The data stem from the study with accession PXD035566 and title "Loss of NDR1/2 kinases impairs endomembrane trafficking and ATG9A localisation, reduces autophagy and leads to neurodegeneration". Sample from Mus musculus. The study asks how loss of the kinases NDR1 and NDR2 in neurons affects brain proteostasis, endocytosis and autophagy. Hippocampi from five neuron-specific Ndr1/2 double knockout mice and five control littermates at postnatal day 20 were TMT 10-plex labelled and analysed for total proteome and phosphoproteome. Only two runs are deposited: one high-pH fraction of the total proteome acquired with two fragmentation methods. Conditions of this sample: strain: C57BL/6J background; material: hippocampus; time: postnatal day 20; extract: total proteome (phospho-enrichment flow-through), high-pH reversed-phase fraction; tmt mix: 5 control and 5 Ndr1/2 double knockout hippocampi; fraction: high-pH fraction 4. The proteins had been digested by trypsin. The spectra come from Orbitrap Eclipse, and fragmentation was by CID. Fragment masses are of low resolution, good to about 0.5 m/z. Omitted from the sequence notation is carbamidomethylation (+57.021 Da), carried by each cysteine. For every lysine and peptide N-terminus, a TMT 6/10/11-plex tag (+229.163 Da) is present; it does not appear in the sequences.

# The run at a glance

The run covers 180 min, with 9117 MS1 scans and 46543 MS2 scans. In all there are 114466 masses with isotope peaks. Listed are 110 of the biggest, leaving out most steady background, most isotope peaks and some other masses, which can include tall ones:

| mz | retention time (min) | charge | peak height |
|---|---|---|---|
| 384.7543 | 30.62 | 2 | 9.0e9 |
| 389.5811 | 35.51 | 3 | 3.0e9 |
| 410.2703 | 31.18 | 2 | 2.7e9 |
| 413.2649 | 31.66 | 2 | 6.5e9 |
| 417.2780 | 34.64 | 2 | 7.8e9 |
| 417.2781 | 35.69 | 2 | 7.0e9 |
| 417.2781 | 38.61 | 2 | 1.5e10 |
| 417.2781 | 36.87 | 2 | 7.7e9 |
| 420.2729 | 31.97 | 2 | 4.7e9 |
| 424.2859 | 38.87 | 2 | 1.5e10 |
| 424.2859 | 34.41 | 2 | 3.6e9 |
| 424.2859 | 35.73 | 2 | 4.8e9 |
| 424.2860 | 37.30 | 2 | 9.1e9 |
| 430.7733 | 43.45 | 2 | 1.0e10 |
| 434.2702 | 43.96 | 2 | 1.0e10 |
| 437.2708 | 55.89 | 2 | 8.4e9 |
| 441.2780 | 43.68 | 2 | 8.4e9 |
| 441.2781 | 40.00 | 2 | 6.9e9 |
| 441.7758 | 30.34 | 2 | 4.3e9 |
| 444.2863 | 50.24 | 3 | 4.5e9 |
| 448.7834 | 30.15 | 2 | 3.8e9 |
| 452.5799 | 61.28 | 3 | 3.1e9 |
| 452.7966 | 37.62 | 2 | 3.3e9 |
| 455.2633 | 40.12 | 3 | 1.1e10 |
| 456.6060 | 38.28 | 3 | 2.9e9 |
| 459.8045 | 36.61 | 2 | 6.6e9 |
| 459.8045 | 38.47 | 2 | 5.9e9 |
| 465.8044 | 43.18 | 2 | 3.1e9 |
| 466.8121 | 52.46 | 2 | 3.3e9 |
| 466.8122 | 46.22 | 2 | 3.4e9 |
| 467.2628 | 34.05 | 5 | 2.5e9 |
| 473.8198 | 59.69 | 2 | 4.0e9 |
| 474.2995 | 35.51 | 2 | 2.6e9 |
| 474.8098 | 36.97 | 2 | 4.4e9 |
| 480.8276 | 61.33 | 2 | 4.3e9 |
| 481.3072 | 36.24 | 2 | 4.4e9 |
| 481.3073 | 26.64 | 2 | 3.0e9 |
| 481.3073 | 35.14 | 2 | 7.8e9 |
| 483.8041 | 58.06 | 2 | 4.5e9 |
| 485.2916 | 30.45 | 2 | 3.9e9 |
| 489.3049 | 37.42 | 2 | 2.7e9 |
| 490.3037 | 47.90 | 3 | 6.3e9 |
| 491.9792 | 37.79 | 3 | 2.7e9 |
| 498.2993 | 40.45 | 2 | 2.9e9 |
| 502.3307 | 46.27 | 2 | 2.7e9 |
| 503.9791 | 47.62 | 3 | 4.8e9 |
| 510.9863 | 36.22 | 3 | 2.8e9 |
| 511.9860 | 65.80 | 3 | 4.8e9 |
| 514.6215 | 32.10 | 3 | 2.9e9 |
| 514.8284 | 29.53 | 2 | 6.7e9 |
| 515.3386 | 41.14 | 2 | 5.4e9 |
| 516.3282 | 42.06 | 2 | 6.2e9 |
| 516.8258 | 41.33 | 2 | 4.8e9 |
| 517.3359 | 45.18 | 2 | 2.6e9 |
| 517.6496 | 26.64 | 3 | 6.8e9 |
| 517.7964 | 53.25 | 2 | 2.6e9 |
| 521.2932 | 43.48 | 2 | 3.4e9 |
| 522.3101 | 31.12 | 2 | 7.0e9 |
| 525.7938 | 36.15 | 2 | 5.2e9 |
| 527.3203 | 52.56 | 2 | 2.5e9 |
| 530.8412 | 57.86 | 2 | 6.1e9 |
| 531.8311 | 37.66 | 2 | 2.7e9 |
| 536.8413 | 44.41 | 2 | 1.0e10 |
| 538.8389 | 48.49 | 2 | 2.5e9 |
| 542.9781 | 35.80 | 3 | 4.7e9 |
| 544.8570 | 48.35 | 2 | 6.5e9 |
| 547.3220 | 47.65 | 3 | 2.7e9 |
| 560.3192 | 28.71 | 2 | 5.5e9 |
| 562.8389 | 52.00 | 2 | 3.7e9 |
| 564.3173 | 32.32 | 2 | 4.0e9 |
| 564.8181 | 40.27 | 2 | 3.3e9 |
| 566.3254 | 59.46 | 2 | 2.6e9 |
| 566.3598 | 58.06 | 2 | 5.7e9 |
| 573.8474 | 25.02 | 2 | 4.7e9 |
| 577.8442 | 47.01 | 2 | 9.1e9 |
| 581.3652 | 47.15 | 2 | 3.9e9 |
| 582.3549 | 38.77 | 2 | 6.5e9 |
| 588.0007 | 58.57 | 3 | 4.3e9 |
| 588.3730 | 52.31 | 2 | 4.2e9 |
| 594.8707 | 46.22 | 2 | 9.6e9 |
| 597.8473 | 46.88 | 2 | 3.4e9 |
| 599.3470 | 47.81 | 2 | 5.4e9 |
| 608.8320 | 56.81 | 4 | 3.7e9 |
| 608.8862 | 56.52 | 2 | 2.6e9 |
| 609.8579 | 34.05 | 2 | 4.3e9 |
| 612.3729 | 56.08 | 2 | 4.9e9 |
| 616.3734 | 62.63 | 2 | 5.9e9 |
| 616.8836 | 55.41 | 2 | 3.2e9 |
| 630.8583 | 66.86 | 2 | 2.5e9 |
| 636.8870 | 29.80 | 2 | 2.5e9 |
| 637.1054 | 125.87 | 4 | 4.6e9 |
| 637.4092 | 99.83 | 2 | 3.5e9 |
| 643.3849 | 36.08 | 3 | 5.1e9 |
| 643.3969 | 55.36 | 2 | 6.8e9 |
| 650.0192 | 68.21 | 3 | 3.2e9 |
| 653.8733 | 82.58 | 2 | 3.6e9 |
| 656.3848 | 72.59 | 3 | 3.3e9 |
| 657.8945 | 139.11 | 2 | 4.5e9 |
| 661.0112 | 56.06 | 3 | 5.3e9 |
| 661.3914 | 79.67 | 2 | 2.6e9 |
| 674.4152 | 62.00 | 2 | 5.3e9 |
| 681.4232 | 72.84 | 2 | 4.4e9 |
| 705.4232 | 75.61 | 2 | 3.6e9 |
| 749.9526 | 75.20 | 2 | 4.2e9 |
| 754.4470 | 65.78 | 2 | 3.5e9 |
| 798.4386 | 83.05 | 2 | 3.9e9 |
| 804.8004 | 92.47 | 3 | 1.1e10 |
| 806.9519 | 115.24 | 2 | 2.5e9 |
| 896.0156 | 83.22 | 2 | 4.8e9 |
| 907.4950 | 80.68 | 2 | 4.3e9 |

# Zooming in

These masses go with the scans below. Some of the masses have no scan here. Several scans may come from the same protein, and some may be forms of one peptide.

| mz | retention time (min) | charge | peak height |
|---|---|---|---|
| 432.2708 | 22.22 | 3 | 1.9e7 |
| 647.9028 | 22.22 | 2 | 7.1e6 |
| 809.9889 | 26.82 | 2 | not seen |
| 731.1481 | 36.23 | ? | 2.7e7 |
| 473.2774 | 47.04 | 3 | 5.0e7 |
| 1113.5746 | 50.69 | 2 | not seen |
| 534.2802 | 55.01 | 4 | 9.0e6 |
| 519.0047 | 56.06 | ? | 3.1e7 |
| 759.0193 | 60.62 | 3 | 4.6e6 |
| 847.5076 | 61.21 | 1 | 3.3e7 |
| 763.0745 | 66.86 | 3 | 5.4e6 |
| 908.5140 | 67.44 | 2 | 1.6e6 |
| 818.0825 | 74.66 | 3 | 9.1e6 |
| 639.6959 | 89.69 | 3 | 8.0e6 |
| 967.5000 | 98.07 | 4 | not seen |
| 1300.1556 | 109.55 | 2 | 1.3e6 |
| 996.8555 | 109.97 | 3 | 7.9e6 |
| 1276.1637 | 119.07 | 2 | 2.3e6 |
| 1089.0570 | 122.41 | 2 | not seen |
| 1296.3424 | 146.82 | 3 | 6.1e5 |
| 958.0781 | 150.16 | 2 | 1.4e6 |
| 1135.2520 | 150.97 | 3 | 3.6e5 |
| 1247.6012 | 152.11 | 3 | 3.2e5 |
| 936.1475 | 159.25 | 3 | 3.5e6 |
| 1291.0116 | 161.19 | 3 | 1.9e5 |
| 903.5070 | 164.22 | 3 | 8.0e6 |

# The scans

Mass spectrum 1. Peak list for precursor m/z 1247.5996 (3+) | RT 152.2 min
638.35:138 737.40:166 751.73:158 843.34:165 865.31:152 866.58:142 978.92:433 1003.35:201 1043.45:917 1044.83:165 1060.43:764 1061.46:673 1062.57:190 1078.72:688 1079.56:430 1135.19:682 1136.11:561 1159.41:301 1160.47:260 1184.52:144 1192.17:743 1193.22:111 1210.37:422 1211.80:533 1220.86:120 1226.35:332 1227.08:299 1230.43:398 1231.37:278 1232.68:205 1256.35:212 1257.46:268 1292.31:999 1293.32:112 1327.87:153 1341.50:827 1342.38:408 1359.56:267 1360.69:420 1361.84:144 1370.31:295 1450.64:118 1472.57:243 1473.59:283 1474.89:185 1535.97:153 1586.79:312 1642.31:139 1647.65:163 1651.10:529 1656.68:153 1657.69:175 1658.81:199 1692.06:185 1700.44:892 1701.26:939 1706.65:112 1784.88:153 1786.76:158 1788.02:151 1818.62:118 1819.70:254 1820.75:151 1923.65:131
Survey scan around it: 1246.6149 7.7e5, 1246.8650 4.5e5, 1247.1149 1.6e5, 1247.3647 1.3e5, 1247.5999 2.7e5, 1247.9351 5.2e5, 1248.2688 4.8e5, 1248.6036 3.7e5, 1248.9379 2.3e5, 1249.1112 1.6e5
Interpretation: NYMVQTEDQYGFIHEALLEAVGCGNTEVPAR (prob. 99%)
Peak assignments: b3 = 638.35 | b4 = 737.40 | y8 = 843.34 | b5 = 865.31 | b14^2+ = 978.92 | y9 = 1003.35 | b15^2+ = 1043.45 | y10 = 1060.43 | b16^2+ = 1078.72 | b17^2+ = 1135.19 | y11 = 1159.41 | y11 M+1 = 1160.47 | b8 = 1210.37 | y12 = 1230.43 | y12 M+1 = 1231.37 | b19^2+ = 1256.35 | y13 = 1359.56 | b22-H2O^2+ = 1360.69 | y14 = 1472.57 | a10 = 1473.59 | y16 = 1656.68 | y16 M+1 = 1657.69 | b13 = 1818.62

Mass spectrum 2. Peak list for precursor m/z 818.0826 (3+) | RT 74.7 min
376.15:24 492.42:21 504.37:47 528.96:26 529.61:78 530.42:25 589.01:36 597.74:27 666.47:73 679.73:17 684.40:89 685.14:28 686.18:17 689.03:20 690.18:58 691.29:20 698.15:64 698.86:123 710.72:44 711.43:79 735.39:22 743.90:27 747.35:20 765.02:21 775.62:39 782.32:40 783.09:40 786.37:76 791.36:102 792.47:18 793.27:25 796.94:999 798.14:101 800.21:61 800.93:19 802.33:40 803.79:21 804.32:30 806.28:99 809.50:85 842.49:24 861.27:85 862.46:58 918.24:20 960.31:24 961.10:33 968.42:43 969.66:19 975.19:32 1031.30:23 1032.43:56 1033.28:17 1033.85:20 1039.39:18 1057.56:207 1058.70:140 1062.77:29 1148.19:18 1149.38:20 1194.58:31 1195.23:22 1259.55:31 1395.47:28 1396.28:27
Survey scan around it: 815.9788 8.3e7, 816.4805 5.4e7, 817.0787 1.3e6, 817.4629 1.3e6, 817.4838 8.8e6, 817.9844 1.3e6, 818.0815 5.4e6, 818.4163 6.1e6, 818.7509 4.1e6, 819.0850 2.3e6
Interpretation: VYYTM[+15.9949]EPEHPVGNWQK (prob. 99%)
Peak assignments: y1 = 376.15 | b2 = 492.42 | y2 = 504.37 | y8^2+ = 597.74 | y11^2+ = 775.62 | y4-H2O = 786.37 | y4 = 804.32 | y5 = 861.27 | y5 M+1 = 862.46 | b14^2+ = 975.19 | b6 = 1032.43 | b6 M+1 = 1033.28 | y7 = 1057.56 | y7 M+1 = 1058.70 | y8 = 1194.58 | b9 = 1395.47 | b9 M+1 = 1396.28

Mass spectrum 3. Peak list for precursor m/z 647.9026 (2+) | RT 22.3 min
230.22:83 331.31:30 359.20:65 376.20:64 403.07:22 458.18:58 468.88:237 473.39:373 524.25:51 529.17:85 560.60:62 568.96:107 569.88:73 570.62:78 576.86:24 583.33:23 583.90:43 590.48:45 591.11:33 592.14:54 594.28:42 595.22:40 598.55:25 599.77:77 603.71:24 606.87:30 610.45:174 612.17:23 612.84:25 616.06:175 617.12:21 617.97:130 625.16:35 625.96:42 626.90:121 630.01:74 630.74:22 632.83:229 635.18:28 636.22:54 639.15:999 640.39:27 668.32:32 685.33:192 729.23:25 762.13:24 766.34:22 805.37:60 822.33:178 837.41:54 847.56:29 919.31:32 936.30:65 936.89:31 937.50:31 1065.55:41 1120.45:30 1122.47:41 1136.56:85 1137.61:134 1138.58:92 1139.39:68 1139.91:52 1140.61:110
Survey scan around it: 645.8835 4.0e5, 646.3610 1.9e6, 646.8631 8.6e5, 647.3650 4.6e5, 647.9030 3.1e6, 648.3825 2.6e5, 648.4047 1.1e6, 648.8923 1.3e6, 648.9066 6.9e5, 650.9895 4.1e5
Interpretation: EVARHPK (prob. 99%)
Peak assignments: y1 = 376.20 | b2 = 458.18 | y6^2+ = 468.88 | y2 = 473.39 | b3 = 529.17 | y3 = 610.45 | precursor-H2O^2+ = 639.15 | b4-NH3 = 668.32 | b4 = 685.33 | y4 = 766.34 | b5-NH3 = 805.37 | b5 = 822.33 | y5 = 837.41

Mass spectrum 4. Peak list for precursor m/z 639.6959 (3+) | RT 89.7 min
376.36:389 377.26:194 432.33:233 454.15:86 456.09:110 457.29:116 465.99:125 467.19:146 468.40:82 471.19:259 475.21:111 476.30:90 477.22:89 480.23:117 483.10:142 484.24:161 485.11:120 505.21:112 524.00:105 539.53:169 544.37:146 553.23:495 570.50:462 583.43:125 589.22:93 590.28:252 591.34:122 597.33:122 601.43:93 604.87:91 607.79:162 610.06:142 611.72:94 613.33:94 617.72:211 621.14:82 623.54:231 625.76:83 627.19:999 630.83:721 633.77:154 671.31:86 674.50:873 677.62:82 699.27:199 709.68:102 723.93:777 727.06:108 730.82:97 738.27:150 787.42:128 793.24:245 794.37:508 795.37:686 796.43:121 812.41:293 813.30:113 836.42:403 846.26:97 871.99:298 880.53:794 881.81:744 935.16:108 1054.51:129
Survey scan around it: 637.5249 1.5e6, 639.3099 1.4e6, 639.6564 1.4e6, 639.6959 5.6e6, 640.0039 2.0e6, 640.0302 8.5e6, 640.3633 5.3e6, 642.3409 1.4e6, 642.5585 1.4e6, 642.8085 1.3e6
Interpretation: NLSYRLELEVPQAR (prob. 99%)
Peak assignments: b5^2+ = 432.33 | b2 = 457.29 | y4 or y8^2+ = 471.19 | b3 or b7-H2O^2+ = 544.37 | b7^2+ = 553.23 | y5 = 570.50 | b8^2+ = 610.06 | precursor-H2O^3+ = 633.77 | b9^2+ = 674.50 | y6 = 699.27 | b10^2+ = 723.93 | y12^2+ = 730.82 | y13^2+ = 787.42 | y7 = 812.41 | y7 M+1 = 813.30 | b12^2+ = 836.42 | b13^2+ = 871.99 | y9 = 1054.51

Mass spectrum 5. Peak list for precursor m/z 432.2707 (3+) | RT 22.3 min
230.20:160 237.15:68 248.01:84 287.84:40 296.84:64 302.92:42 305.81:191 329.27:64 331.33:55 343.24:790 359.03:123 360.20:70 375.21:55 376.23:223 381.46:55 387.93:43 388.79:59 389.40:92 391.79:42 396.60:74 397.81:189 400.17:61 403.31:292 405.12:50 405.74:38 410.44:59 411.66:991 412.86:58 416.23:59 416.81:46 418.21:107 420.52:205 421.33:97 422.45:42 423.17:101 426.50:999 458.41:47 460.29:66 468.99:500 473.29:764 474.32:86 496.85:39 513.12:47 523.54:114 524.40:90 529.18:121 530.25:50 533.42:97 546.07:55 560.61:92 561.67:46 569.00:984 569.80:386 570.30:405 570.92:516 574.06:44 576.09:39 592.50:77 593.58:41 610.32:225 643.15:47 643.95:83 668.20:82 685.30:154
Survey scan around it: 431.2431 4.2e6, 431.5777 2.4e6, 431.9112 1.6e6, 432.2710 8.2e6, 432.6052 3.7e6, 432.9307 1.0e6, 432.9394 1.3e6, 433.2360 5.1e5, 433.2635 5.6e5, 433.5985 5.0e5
The same neutral mass as scan 3, in a different charge state and at about the same time. Shared peaks include scan 3's b3, b4, y1, y2, y3 and y6^2+.
Interpretation: EVARHPK (prob. 99%)
Peak assignments: y3^2+ = 305.81 | b4^2+ = 343.24 | y1 = 376.23 | b5^2+ = 411.66 | precursor-H2O^3+ = 426.50 | y6^2+ = 468.99 | y2 = 473.29 | y2 M+1 = 474.32 | b3 = 529.18 | b3 M+1 = 530.25 | y3 = 610.32 | b4 = 685.30

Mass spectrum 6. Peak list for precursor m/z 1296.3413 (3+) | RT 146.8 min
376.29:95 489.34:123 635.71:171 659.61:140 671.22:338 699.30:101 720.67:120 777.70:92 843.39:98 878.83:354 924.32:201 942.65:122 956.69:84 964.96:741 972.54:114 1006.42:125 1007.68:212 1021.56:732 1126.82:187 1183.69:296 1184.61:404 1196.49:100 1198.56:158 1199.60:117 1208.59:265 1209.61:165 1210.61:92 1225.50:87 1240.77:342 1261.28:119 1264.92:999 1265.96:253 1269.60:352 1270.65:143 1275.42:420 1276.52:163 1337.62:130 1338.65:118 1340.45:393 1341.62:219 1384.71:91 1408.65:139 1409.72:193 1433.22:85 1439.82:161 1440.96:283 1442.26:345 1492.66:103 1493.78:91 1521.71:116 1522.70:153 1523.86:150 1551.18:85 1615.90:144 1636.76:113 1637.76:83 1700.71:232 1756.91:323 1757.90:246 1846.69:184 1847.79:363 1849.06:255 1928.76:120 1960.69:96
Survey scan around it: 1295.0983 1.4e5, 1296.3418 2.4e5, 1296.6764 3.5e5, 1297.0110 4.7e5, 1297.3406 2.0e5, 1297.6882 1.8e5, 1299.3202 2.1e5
Interpretation: YLLSHGANIAAVNSDGDLPLDLAESDAM[+15.9949]EGLLK (prob. 99%)
Peak assignments: y1 = 376.29 | y2 = 489.34 | b10^2+ = 635.71 | y4 = 659.61 | b11^2+ = 671.22 | b12^2+ = 720.67 | b13^2+ = 777.70 | b5 = 843.39 | b15^2+ = 878.83 | b17^2+ = 964.96 | y7 = 1006.42 | b21^2+ = 1183.69 | b9 = 1198.56 | b9 M+1 = 1199.60 | y9 = 1208.59 | y9 M+1 = 1209.61 | b10 = 1269.60 | b10 M+1 = 1270.65 | b23^2+ = 1275.42 | y10 = 1337.62 | y10 M+1 = 1338.65 | b24^2+ = 1340.45 | y11 = 1408.65 | b12 = 1439.82 | b26^2+ = 1440.96 | y12 = 1521.71 | y28^2+ = 1522.70 | y13 = 1636.76 | y13 M+1 = 1637.76 | y15 = 1846.69

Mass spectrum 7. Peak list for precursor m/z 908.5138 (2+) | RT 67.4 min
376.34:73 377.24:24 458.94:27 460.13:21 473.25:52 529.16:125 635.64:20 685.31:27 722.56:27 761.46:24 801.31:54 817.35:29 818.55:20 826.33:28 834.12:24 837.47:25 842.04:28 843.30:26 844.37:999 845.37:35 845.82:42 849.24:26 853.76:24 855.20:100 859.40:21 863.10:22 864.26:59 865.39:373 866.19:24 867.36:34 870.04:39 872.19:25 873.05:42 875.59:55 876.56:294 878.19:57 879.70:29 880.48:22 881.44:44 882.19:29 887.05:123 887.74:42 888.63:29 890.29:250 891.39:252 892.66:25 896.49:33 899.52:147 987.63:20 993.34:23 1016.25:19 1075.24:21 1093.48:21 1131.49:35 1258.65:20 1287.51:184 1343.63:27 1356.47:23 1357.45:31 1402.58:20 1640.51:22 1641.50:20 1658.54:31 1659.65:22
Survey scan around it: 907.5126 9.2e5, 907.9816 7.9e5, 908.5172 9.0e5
Interpretation: ALN[+0.9840]GVSSPVSSNPK (prob. 55%)
Peak assignments: y1 = 376.34 | y1 M+1 = 377.24 | y2 = 473.25 | b3 = 529.16 | b5 = 685.31 | y5 = 761.46 | y6-NH3 = 843.30 | b7 = 859.40 | precursor-H2O^2+ = 899.52 | y9 = 1131.49 | y11 = 1287.51 | b12 = 1343.63 | y12 = 1402.58

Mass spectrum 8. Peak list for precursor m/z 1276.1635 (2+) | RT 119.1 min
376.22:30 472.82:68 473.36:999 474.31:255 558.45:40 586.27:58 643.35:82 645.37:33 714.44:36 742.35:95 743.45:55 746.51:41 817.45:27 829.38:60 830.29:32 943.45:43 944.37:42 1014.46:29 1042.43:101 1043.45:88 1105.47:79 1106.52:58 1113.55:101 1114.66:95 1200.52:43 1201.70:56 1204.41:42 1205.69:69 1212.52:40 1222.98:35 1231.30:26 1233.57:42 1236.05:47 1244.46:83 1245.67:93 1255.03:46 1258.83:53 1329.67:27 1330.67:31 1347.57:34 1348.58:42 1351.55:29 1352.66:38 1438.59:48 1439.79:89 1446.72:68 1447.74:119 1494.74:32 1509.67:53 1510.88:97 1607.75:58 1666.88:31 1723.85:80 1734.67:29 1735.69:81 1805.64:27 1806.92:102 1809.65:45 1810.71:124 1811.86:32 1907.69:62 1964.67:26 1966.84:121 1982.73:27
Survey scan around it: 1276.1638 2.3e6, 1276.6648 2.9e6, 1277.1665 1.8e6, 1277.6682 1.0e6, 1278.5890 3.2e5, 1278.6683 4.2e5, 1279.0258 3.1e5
Interpretation: DQIGVSGGVASFVCQATGDPK (prob. 99%)
Peak assignments: y1 = 376.22 | y2 = 473.36 | y2 M+1 = 474.31 | b3 = 586.27 | b4 = 643.35 | y4 = 645.37 | a5 = 714.44 | b5 = 742.35 | b5 M+1 = 743.45 | y6 = 817.45 | b6 = 829.38 | b6 M+1 = 830.29 | b8 = 943.45 | a9 = 1014.46 | b9 = 1042.43 | y8 = 1105.47 | y8 M+1 = 1106.52 | b10 = 1113.55 | b11 = 1200.52 | y9 = 1204.41 | b12-H2O = 1329.67 | b12-NH3 = 1330.67 | b12 = 1347.57 | y10 = 1351.55 | y11 = 1438.59 | b13 = 1446.72 | y12 = 1509.67 | b15 = 1734.67

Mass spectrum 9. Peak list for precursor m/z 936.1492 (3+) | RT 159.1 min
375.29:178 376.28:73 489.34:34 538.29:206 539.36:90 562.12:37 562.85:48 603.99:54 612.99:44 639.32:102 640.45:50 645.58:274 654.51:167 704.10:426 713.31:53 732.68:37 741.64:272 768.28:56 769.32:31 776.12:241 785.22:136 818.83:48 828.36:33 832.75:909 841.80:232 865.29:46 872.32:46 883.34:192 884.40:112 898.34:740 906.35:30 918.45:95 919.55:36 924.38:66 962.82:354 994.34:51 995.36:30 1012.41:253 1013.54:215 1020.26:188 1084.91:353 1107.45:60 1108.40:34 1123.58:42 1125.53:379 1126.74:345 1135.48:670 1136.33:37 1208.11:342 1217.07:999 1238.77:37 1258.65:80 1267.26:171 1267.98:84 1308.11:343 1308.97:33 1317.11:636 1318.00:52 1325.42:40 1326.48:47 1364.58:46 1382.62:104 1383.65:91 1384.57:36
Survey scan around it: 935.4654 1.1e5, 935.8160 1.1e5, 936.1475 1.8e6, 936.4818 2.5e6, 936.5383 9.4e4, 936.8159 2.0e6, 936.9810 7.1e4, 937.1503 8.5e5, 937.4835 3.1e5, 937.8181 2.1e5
Interpretation: HNVDDSLLTTVGSLLEDETYTVR (prob. 99%)
Peak assignments: y3 = 375.29 | y4 = 538.29 | y4 M+1 = 539.36 | b9^2+ = 612.99 | y5 = 639.32 | y5 M+1 = 640.45 | y11-H2O^2+ or b10-H2O^2+ = 654.51 | b11-H2O^2+ = 704.10 | y13^2+ or b12^2+ = 741.64 | y6 = 768.28 | y6 M+1 = 769.32 | b13-H2O^2+ = 776.12 | b13^2+ = 785.22 | b14^2+ = 841.80 | y7 = 883.34 | y7 M+1 = 884.40 | b15^2+ = 898.34 | b16^2+ = 962.82 | y8-H2O = 994.34 | y8-H2O M+1 = 995.36 | y8 = 1012.41 | b17^2+ = 1020.26 | b18^2+ = 1084.91 | y9-H2O = 1107.45 | y9-H2O M+1 = 1108.40 | b8 = 1123.58 | y9 = 1125.53 | b19^2+ = 1135.48 | b20^2+ = 1217.07 | y10 = 1238.77 | b21^2+ = 1267.26 | b22-H2O^2+ or b22-NH3^2+ = 1308.11 | b22^2+ = 1317.11 | y12 = 1382.62 | y12 M+1 = 1383.65

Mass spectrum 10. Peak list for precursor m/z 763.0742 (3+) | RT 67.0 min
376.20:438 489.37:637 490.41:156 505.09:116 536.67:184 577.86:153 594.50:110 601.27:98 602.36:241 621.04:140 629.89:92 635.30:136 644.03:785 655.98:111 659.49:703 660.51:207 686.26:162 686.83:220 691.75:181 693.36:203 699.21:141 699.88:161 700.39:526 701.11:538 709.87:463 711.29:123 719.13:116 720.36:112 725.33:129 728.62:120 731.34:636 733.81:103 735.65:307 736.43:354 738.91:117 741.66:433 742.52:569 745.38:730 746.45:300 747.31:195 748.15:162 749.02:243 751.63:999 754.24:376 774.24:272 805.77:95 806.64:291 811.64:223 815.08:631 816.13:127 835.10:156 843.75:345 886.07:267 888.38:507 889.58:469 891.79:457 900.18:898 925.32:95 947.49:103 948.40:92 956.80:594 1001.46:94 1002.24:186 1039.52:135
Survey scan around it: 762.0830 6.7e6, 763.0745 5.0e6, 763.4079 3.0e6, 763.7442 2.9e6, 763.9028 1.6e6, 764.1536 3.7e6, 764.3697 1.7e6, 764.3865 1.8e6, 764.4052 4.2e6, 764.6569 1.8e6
Interpretation: NIHDQSM[+15.9949]TNINDGLLK (prob. 99%)
Peak assignments: y1 = 376.20 | y2 = 489.37 | y2 M+1 = 490.41 | b3 = 594.50 | y3 = 602.36 | b9^2+ = 644.03 | y4 = 659.49 | y4 M+1 = 660.51 | b10^2+ = 700.39 | b12^2+ = 815.08 | b13^2+ = 843.75 | y6 = 888.38 | b14^2+ = 900.18 | b15^2+ = 956.80 | y7 = 1001.46

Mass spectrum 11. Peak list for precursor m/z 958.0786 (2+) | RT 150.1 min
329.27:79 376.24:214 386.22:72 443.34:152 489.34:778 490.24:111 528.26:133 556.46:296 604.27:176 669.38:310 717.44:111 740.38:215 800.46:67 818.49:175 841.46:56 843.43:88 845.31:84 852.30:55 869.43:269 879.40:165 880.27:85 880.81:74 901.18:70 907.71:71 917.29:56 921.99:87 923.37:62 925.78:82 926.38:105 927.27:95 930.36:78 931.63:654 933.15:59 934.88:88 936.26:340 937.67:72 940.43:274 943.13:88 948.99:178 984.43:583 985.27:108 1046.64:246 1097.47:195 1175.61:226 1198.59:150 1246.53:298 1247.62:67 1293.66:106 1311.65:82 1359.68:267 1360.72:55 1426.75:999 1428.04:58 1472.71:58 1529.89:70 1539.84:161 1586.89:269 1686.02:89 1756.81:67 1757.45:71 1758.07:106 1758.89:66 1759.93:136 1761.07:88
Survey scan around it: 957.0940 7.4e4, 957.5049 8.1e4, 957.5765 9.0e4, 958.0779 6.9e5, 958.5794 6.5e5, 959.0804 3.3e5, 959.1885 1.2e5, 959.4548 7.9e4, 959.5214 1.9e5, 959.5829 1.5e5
Interpretation: VGGILAEDLTLDLK (prob. 99%)
Peak assignments: b1 = 329.27 | y1 = 376.24 | b2 = 386.22 | b3 = 443.34 | y2 = 489.34 | y2 M+1 = 490.24 | a4 = 528.26 | b4 = 556.46 | y3 = 604.27 | b5 = 669.38 | y4 = 717.44 | b6 = 740.38 | y5-H2O = 800.46 | y5 = 818.49 | a7 = 841.46 | b7 = 869.43 | y6 = 931.63 | precursor-H2O^2+ = 948.99 | b8 = 984.43 | b8 M+1 = 985.27 | y7 = 1046.64 | b9 = 1097.47 | y8 = 1175.61 | b10 = 1198.59 | y9 = 1246.53 | y9 M+1 = 1247.62 | b11-H2O = 1293.66 | b11 = 1311.65 | y10 = 1359.68 | y10 M+1 = 1360.72 | b12 = 1426.75 | y11 = 1472.71 | y12 = 1529.89 | b13 = 1539.84 | y13 = 1586.89

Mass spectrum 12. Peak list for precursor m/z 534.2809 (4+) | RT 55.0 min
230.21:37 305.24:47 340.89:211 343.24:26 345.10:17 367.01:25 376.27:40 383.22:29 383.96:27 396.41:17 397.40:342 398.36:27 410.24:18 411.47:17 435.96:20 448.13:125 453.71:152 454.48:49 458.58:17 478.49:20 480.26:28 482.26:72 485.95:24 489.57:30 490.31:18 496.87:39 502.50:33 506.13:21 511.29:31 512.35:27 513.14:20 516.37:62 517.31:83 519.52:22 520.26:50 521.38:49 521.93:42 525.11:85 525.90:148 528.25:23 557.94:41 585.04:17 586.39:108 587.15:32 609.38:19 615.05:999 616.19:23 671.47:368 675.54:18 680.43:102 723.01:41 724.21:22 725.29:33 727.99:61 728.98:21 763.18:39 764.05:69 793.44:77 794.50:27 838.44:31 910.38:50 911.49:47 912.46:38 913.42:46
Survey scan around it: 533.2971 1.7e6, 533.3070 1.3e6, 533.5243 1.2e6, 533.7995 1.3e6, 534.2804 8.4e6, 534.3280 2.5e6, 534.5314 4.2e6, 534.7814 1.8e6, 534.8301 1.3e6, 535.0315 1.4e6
Interpretation: HIEALLGGPQGRDEPCR (prob. 99%)
Peak assignments: b4^2+ = 340.89 | b5^2+ = 397.40 | y12^3+ = 448.13 | b6^2+ = 453.71 | b2 = 480.26 | y9^2+ = 557.94 | y10^2+ = 586.39 | b3 = 609.38 | y11^2+ = 615.05 | y12^2+ = 671.47 | b4 = 680.43 | y13^2+ = 727.99 | b5 = 793.44 | b5 M+1 = 794.50

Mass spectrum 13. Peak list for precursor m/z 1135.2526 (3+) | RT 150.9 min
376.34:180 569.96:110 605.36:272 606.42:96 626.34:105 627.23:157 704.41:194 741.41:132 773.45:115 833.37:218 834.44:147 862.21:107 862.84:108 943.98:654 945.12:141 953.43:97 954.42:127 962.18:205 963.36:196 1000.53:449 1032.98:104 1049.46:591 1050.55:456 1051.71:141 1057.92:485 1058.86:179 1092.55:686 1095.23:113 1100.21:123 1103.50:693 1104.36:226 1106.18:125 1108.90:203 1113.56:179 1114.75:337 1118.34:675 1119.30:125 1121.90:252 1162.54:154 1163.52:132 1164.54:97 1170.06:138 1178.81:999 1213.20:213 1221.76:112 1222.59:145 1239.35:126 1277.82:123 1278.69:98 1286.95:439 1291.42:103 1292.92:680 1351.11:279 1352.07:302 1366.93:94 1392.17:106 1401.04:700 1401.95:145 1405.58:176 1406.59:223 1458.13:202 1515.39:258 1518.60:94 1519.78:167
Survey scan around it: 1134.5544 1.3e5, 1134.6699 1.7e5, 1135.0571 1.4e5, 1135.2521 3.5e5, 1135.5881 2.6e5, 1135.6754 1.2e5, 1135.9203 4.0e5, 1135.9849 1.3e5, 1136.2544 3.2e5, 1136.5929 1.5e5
Interpretation: HVQM[+15.9949]VLGQLIDENYLDQLSEEVNDK (prob. 99%)
Peak assignments: y1 = 376.34 | b8^2+ = 569.96 | y3 = 605.36 | y3 M+1 = 606.42 | b9^2+ = 626.34 | y4 = 704.41 | b4 = 741.41 | y5 = 833.37 | y5 M+1 = 834.44 | b13^2+ = 862.21 | b14^2+ = 943.98 | b6 = 953.43 | b15^2+ = 1000.53 | y7 = 1049.46 | y7 M+1 = 1050.55 | b16^2+ = 1057.92 | b17^2+ = 1121.90 | y8 = 1162.54 | y8 M+1 = 1163.52 | b19^2+ = 1221.76 | b21^2+ = 1351.11 | y10 = 1405.58 | y11 = 1518.60

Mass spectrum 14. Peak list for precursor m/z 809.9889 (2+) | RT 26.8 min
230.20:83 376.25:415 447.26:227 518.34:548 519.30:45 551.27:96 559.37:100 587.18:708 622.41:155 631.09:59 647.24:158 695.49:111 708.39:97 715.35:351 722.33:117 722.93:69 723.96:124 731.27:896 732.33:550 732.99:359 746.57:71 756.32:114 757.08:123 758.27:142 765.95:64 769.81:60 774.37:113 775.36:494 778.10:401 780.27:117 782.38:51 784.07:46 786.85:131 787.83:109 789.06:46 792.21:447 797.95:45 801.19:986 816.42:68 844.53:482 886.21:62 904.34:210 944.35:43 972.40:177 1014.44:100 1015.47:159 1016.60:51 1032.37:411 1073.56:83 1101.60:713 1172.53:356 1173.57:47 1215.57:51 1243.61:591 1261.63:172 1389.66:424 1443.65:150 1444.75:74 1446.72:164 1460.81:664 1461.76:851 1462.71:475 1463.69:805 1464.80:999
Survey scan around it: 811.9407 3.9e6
Interpretation: KQEQEAAK (prob. 99%)
Peak assignments: y1 = 376.25 | y2 = 447.26 | y3 = 518.34 | y3 M+1 = 519.30 | b5^2+ = 551.27 | a1 = 559.37 | b1 = 587.18 | b7^2+ = 622.41 | y4 = 647.24 | b2 = 715.35 | y5-NH3 = 758.27 | y5 = 775.36 | precursor-H2O^2+ = 801.19 | a3 = 816.42 | b3 = 844.53 | y6-H2O = 886.21 | y6 = 904.34 | b4 = 972.40 | y7-H2O = 1014.44 | y7-NH3 = 1015.47 | y7-NH3 M+1 = 1016.60 | y7 = 1032.37 | a5 = 1073.56 | b5 = 1101.60 | b6 = 1172.53 | b6 M+1 = 1173.57 | a7 = 1215.57 | b7 = 1243.61

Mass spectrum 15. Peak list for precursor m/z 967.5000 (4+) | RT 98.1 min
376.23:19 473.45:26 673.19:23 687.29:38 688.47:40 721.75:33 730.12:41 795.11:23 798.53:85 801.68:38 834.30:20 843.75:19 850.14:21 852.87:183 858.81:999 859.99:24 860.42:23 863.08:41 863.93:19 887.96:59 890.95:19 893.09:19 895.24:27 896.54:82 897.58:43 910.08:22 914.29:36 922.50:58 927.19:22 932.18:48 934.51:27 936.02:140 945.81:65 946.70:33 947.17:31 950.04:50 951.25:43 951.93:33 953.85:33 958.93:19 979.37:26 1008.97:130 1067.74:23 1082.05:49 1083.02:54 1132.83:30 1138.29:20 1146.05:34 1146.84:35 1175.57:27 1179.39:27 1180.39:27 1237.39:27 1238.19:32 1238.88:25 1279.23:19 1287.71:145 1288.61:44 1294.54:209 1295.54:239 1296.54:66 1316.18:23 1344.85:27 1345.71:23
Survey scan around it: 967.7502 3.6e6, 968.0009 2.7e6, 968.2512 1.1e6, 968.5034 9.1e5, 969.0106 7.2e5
Interpretation: LSQEYESIDPGQQFTW[+3.9949]EHSNLEANKPK (prob. 85%)
Peak assignments: y1 = 376.23 | y2 = 473.45 | b4 = 687.29 | y10^2+ = 798.53 | b13^2+ = 852.87 | y18^3+ = 858.81 | b6 = 979.37 | y13^2+ = 1008.97 | y14^2+ = 1082.05 | y17^2+ = 1238.88 | b9 = 1294.54 | y19^2+ = 1344.85

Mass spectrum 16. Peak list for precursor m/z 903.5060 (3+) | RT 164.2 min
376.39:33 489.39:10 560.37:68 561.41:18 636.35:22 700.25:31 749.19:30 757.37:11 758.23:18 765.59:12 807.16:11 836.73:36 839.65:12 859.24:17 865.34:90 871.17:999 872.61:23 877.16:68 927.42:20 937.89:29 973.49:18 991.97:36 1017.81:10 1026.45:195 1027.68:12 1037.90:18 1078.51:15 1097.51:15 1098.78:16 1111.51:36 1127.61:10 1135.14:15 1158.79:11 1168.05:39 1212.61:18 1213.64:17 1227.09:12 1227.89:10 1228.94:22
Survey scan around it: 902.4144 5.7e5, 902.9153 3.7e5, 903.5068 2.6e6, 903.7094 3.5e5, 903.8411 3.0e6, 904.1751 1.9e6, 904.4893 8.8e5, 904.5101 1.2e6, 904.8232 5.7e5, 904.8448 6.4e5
Interpretation: LLGLNELDDLLGKES[+79.9663]PSK (prob. 95%)
Peak assignments: y1 = 376.39 | y3 = 560.37 | y3 M+1 = 561.41 | y9^2+ = 749.19 | precursor-H3PO4^3+ = 871.17 | b13^2+ = 927.42 | b14^2+ = 991.97 | b15-H3PO4^2+ = 1026.45

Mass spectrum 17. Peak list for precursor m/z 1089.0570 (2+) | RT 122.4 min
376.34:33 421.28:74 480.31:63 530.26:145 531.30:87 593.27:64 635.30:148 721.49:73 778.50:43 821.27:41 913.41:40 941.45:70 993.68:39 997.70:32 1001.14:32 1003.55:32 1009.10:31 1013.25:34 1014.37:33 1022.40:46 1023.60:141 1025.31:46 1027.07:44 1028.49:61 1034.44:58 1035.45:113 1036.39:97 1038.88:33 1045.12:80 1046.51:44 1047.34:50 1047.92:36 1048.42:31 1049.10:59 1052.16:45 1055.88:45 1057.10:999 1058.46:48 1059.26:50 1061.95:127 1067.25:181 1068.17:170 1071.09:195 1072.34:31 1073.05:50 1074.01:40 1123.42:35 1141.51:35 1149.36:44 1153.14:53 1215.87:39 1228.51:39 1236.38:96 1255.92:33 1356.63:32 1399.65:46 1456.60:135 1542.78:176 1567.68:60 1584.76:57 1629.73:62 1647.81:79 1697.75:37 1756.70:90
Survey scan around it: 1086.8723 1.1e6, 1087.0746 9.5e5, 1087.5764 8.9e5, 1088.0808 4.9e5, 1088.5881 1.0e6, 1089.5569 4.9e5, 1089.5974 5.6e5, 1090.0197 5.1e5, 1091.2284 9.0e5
Interpretation: SYIQGYSLSQADVDVFR (prob. 99%)
Peak assignments: y3 = 421.28 | b2 = 480.31 | b3 = 593.27 | y5 = 635.30 | b4 = 721.49 | b5 = 778.50 | y7 = 821.27 | a6 = 913.41 | b6 = 941.45 | b7 = 1028.49 | b8-H2O = 1123.42 | b8 = 1141.51 | b9 = 1228.51 | y11 = 1236.38 | b10 = 1356.63 | y13 = 1456.60 | b12 = 1542.78 | y14-NH3 = 1567.68 | y14 = 1584.76 | y15 = 1697.75 | b14 = 1756.70

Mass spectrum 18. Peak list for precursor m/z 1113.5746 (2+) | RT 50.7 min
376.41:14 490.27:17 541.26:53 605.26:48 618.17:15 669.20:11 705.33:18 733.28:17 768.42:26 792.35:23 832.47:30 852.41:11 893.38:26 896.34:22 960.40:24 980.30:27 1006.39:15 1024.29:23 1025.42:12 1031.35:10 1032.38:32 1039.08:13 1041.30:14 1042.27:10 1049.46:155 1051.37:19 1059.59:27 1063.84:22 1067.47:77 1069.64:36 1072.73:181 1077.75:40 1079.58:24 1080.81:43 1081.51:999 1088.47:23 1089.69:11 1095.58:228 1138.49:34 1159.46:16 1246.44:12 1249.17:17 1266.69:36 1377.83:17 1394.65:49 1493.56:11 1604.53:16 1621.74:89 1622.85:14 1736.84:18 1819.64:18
Interpretation: IM[+15.9949]DQVQQASSTSSGANK (prob. 99%)
Peak assignments: b3 = 605.26 | b4 = 733.28 | y6 = 792.35 | b5 = 832.47 | y7 = 893.38 | b6 = 960.40 | y8 = 980.30 | y9-H2O = 1049.46 | y9 = 1067.47 | b7 = 1088.47 | y10 = 1138.49 | y11 = 1266.69 | y12 = 1394.65 | y14 = 1621.74 | y14 M+1 = 1622.85

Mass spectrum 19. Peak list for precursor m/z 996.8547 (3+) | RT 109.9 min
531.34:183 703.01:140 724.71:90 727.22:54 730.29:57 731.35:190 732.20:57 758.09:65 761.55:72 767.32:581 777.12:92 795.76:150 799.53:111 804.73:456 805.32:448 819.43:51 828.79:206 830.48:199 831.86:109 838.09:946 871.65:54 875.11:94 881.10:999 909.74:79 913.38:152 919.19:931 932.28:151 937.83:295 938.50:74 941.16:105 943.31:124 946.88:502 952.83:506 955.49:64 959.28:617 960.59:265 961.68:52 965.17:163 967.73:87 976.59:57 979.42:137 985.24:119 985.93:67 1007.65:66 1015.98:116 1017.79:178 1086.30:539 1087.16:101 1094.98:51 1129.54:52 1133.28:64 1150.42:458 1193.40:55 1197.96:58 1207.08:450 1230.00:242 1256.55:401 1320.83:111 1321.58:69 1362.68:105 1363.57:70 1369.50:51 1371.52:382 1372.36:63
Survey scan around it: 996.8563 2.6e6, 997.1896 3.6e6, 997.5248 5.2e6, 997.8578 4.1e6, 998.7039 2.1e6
Interpretation: unassigned

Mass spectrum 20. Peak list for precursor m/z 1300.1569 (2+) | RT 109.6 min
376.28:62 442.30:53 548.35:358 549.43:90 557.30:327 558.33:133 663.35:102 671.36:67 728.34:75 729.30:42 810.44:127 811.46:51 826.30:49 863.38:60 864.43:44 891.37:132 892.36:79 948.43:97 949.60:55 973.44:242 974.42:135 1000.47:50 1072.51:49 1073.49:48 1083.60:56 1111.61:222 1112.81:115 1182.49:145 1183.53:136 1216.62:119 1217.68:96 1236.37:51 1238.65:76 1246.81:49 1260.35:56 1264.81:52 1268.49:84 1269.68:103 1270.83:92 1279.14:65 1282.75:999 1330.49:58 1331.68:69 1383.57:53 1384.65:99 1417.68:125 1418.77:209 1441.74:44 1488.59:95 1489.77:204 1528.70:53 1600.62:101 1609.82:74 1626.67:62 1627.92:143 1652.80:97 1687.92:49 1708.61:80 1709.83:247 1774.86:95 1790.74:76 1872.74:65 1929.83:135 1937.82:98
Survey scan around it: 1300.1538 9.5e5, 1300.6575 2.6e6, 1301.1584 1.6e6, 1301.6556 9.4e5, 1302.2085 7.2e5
Interpretation: IVDNGYGYASNGSVYFDTAK (prob. 99%)
Peak assignments: y1 = 376.28 | b2 = 442.30 | y3 = 548.35 | y3 M+1 = 549.43 | b3 = 557.30 | b3 M+1 = 558.33 | y4 = 663.35 | b4 = 671.36 | b5 = 728.34 | b5 M+1 = 729.30 | y5 = 810.44 | y5 M+1 = 811.46 | y13^2+ = 826.30 | a6 = 863.38 | b6 = 891.37 | b6 M+1 = 892.36 | b7 = 948.43 | b7 M+1 = 949.60 | y6 = 973.44 | y6 M+1 = 974.42 | y7 = 1072.51 | a8 = 1083.60 | b8 = 1111.61 | b9 = 1182.49 | b9 M+1 = 1183.53 | y9 = 1216.62 | y9 M+1 = 1217.68 | b10 = 1269.68 | b10 M+1 = 1270.83 | b11 = 1383.57 | y11 = 1417.68 | y12 = 1488.59 | b14-NH3 = 1609.82 | b14 = 1626.67

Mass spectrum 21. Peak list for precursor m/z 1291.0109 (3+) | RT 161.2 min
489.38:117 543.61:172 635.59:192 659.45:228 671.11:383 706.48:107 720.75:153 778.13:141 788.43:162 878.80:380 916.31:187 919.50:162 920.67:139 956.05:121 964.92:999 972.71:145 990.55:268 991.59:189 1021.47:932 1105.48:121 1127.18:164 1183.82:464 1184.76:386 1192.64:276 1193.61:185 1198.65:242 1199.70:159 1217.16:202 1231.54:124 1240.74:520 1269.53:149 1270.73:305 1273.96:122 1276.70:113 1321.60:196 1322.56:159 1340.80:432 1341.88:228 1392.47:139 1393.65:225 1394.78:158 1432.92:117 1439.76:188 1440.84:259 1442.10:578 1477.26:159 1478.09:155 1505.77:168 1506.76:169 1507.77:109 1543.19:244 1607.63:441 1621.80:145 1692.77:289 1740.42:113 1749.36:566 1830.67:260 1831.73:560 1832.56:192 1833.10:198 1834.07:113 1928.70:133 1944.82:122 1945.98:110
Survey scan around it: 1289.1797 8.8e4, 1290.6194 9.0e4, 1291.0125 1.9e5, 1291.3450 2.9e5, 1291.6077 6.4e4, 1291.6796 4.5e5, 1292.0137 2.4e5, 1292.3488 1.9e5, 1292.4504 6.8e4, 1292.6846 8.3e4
Compared with scan 6, the neutral mass is about 15.99 Da lighter. The peaks in common include scan 6's b10^2+, b11^2+, b12, b15^2+, b17^2+, b21^2+, y2 and y4. Moved by the same mass: that scan's y7 to 990.55, y9 to 1192.64, y10 to 1321.60, y12 to 1505.77.
Interpretation: YLLSHGANIAAVNSDGDLPLDLAESDAMEGLLK (prob. 99%)
Peak assignments: y2 = 489.38 | b8^2+ = 543.61 | b10^2+ = 635.59 | y4 = 659.45 | b11^2+ = 671.11 | b4 = 706.48 | y5 = 788.43 | b15^2+ = 878.80 | y6 = 919.50 | b17^2+ = 964.92 | y16^2+ = 972.71 | y7 = 990.55 | y7 M+1 = 991.59 | b18^2+ = 1021.47 | y8 = 1105.48 | b21^2+ = 1183.82 | y9 = 1192.64 | y9 M+1 = 1193.61 | b9 = 1198.65 | b9 M+1 = 1199.70 | y10 = 1321.60 | y10 M+1 = 1322.56 | y25^2+ = 1393.65 | b12 = 1439.76 | y12 = 1505.77

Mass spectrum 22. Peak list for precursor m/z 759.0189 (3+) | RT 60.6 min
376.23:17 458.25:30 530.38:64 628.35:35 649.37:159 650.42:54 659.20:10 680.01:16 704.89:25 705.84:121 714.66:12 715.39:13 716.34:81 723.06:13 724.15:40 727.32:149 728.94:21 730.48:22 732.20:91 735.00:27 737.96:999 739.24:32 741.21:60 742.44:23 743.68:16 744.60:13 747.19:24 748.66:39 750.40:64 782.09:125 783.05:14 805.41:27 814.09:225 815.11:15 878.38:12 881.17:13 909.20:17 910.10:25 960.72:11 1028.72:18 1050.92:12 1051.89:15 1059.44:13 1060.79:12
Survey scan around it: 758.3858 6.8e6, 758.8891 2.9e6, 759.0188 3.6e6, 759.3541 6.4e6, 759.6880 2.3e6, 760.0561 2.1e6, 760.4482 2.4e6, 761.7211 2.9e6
Interpretation: IDM[+15.9949]SSNNGCMRDPTLYR (prob. 75%) or IDMSSNNGCM[+15.9949]RDPTLYR (prob. 15%)
The fragments leave the site open.
Peak assignments, assuming the first: b2 = 458.25 | y5 = 649.37 | y5 M+1 = 650.42 | b12^2+ = 814.09

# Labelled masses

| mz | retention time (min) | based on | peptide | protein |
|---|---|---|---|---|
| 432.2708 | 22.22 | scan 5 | EVARHPK | Eprs1 |
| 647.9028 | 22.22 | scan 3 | EVARHPK | Eprs1 |
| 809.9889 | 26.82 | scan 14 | KQEQEAAK | Cars1 |
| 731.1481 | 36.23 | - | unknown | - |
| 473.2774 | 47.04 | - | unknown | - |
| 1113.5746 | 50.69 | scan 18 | IM[+15.9949]DQVQQASSTSSGANK | Apc |
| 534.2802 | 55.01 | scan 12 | HIEALLGGPQGRDEPCR | Cars1 |
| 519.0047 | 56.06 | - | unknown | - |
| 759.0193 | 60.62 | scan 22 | IDM[+15.9949]SSNNGCMRDPTLYR (site uncertain) | Eprs1 |
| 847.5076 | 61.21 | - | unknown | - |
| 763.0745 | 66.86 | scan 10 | NIHDQSM[+15.9949]TNINDGLLK | Itih3 |
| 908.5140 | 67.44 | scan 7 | ALN[+0.9840]GVSSPVSSNPK (uncertain) | Ppp1r12c, if the peptide is right |
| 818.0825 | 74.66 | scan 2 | VYYTM[+15.9949]EPEHPVGNWQK | Ptprs |
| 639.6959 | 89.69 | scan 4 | NLSYRLELEVPQAR | Pkp4 |
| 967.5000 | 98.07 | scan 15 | LSQEYESIDPGQQFTW[+3.9949]EHSNLEANKPK | Ptprs |
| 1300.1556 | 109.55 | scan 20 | IVDNGYGYASNGSVYFDTAK | Cars1 |
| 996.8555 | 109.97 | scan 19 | unknown | - |
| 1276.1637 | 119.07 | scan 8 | DQIGVSGGVASFVCQATGDPK | Ptprs |
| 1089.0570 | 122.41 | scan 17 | SYIQGYSLSQADVDVFR | Cars1 |
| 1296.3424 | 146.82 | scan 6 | YLLSHGANIAAVNSDGDLPLDLAESDAM[+15.9949]EGLLK | Ppp1r12c |
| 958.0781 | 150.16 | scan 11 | VGGILAEDLTLDLK | Apc |
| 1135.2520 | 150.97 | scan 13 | HVQM[+15.9949]VLGQLIDENYLDQLSEEVNDK | Ufl1 |
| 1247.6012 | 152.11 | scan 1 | NYMVQTEDQYGFIHEALLEAVGCGNTEVPAR | Ptprs |
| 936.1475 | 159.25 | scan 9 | HNVDDSLLTTVGSLLEDETYTVR | Ptprs |
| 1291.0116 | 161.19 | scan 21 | YLLSHGANIAAVNSDGDLPLDLAESDAMEGLLK | Ppp1r12c |
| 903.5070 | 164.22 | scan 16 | LLGLNELDDLLGKES[+79.9663]PSK | Pkp4 |

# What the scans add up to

- Scans 1, 2, 8, 9 and 15: 5 peptides of Receptor-type tyrosine-protein phosphatase S (Ptprs, B0V2N1). These scans cover residues 41-61, 449-487, 1352-1378 and 1588-1618 of its 1907 residues.
- Scans 3, 5 and 22: 2 peptides of Bifunctional glutamate/proline--tRNA ligase (Eprs1, Q8CGC7). These scans cover residues 342-358 and 529-535 of its 1512 residues.
- Scans 4 and 16: 2 peptides of Plakophilin-4 (Pkp4, Q68FH0). These scans cover residues 747-778 of its 1190 residues.
- Scans 11 and 18: 2 peptides of Adenomatous polyposis coli protein (Apc, Q61315). These scans cover residues 1744-1760 and 2067-2080 of its 2845 residues.
- Scans 12, 14, 17 and 20: 4 peptides of Cysteine--tRNA ligase, cytoplasmic (Cars1, Q9ER72). These scans cover residues 36-52, 72-88, 338-357 and 755-762 of its 831 residues.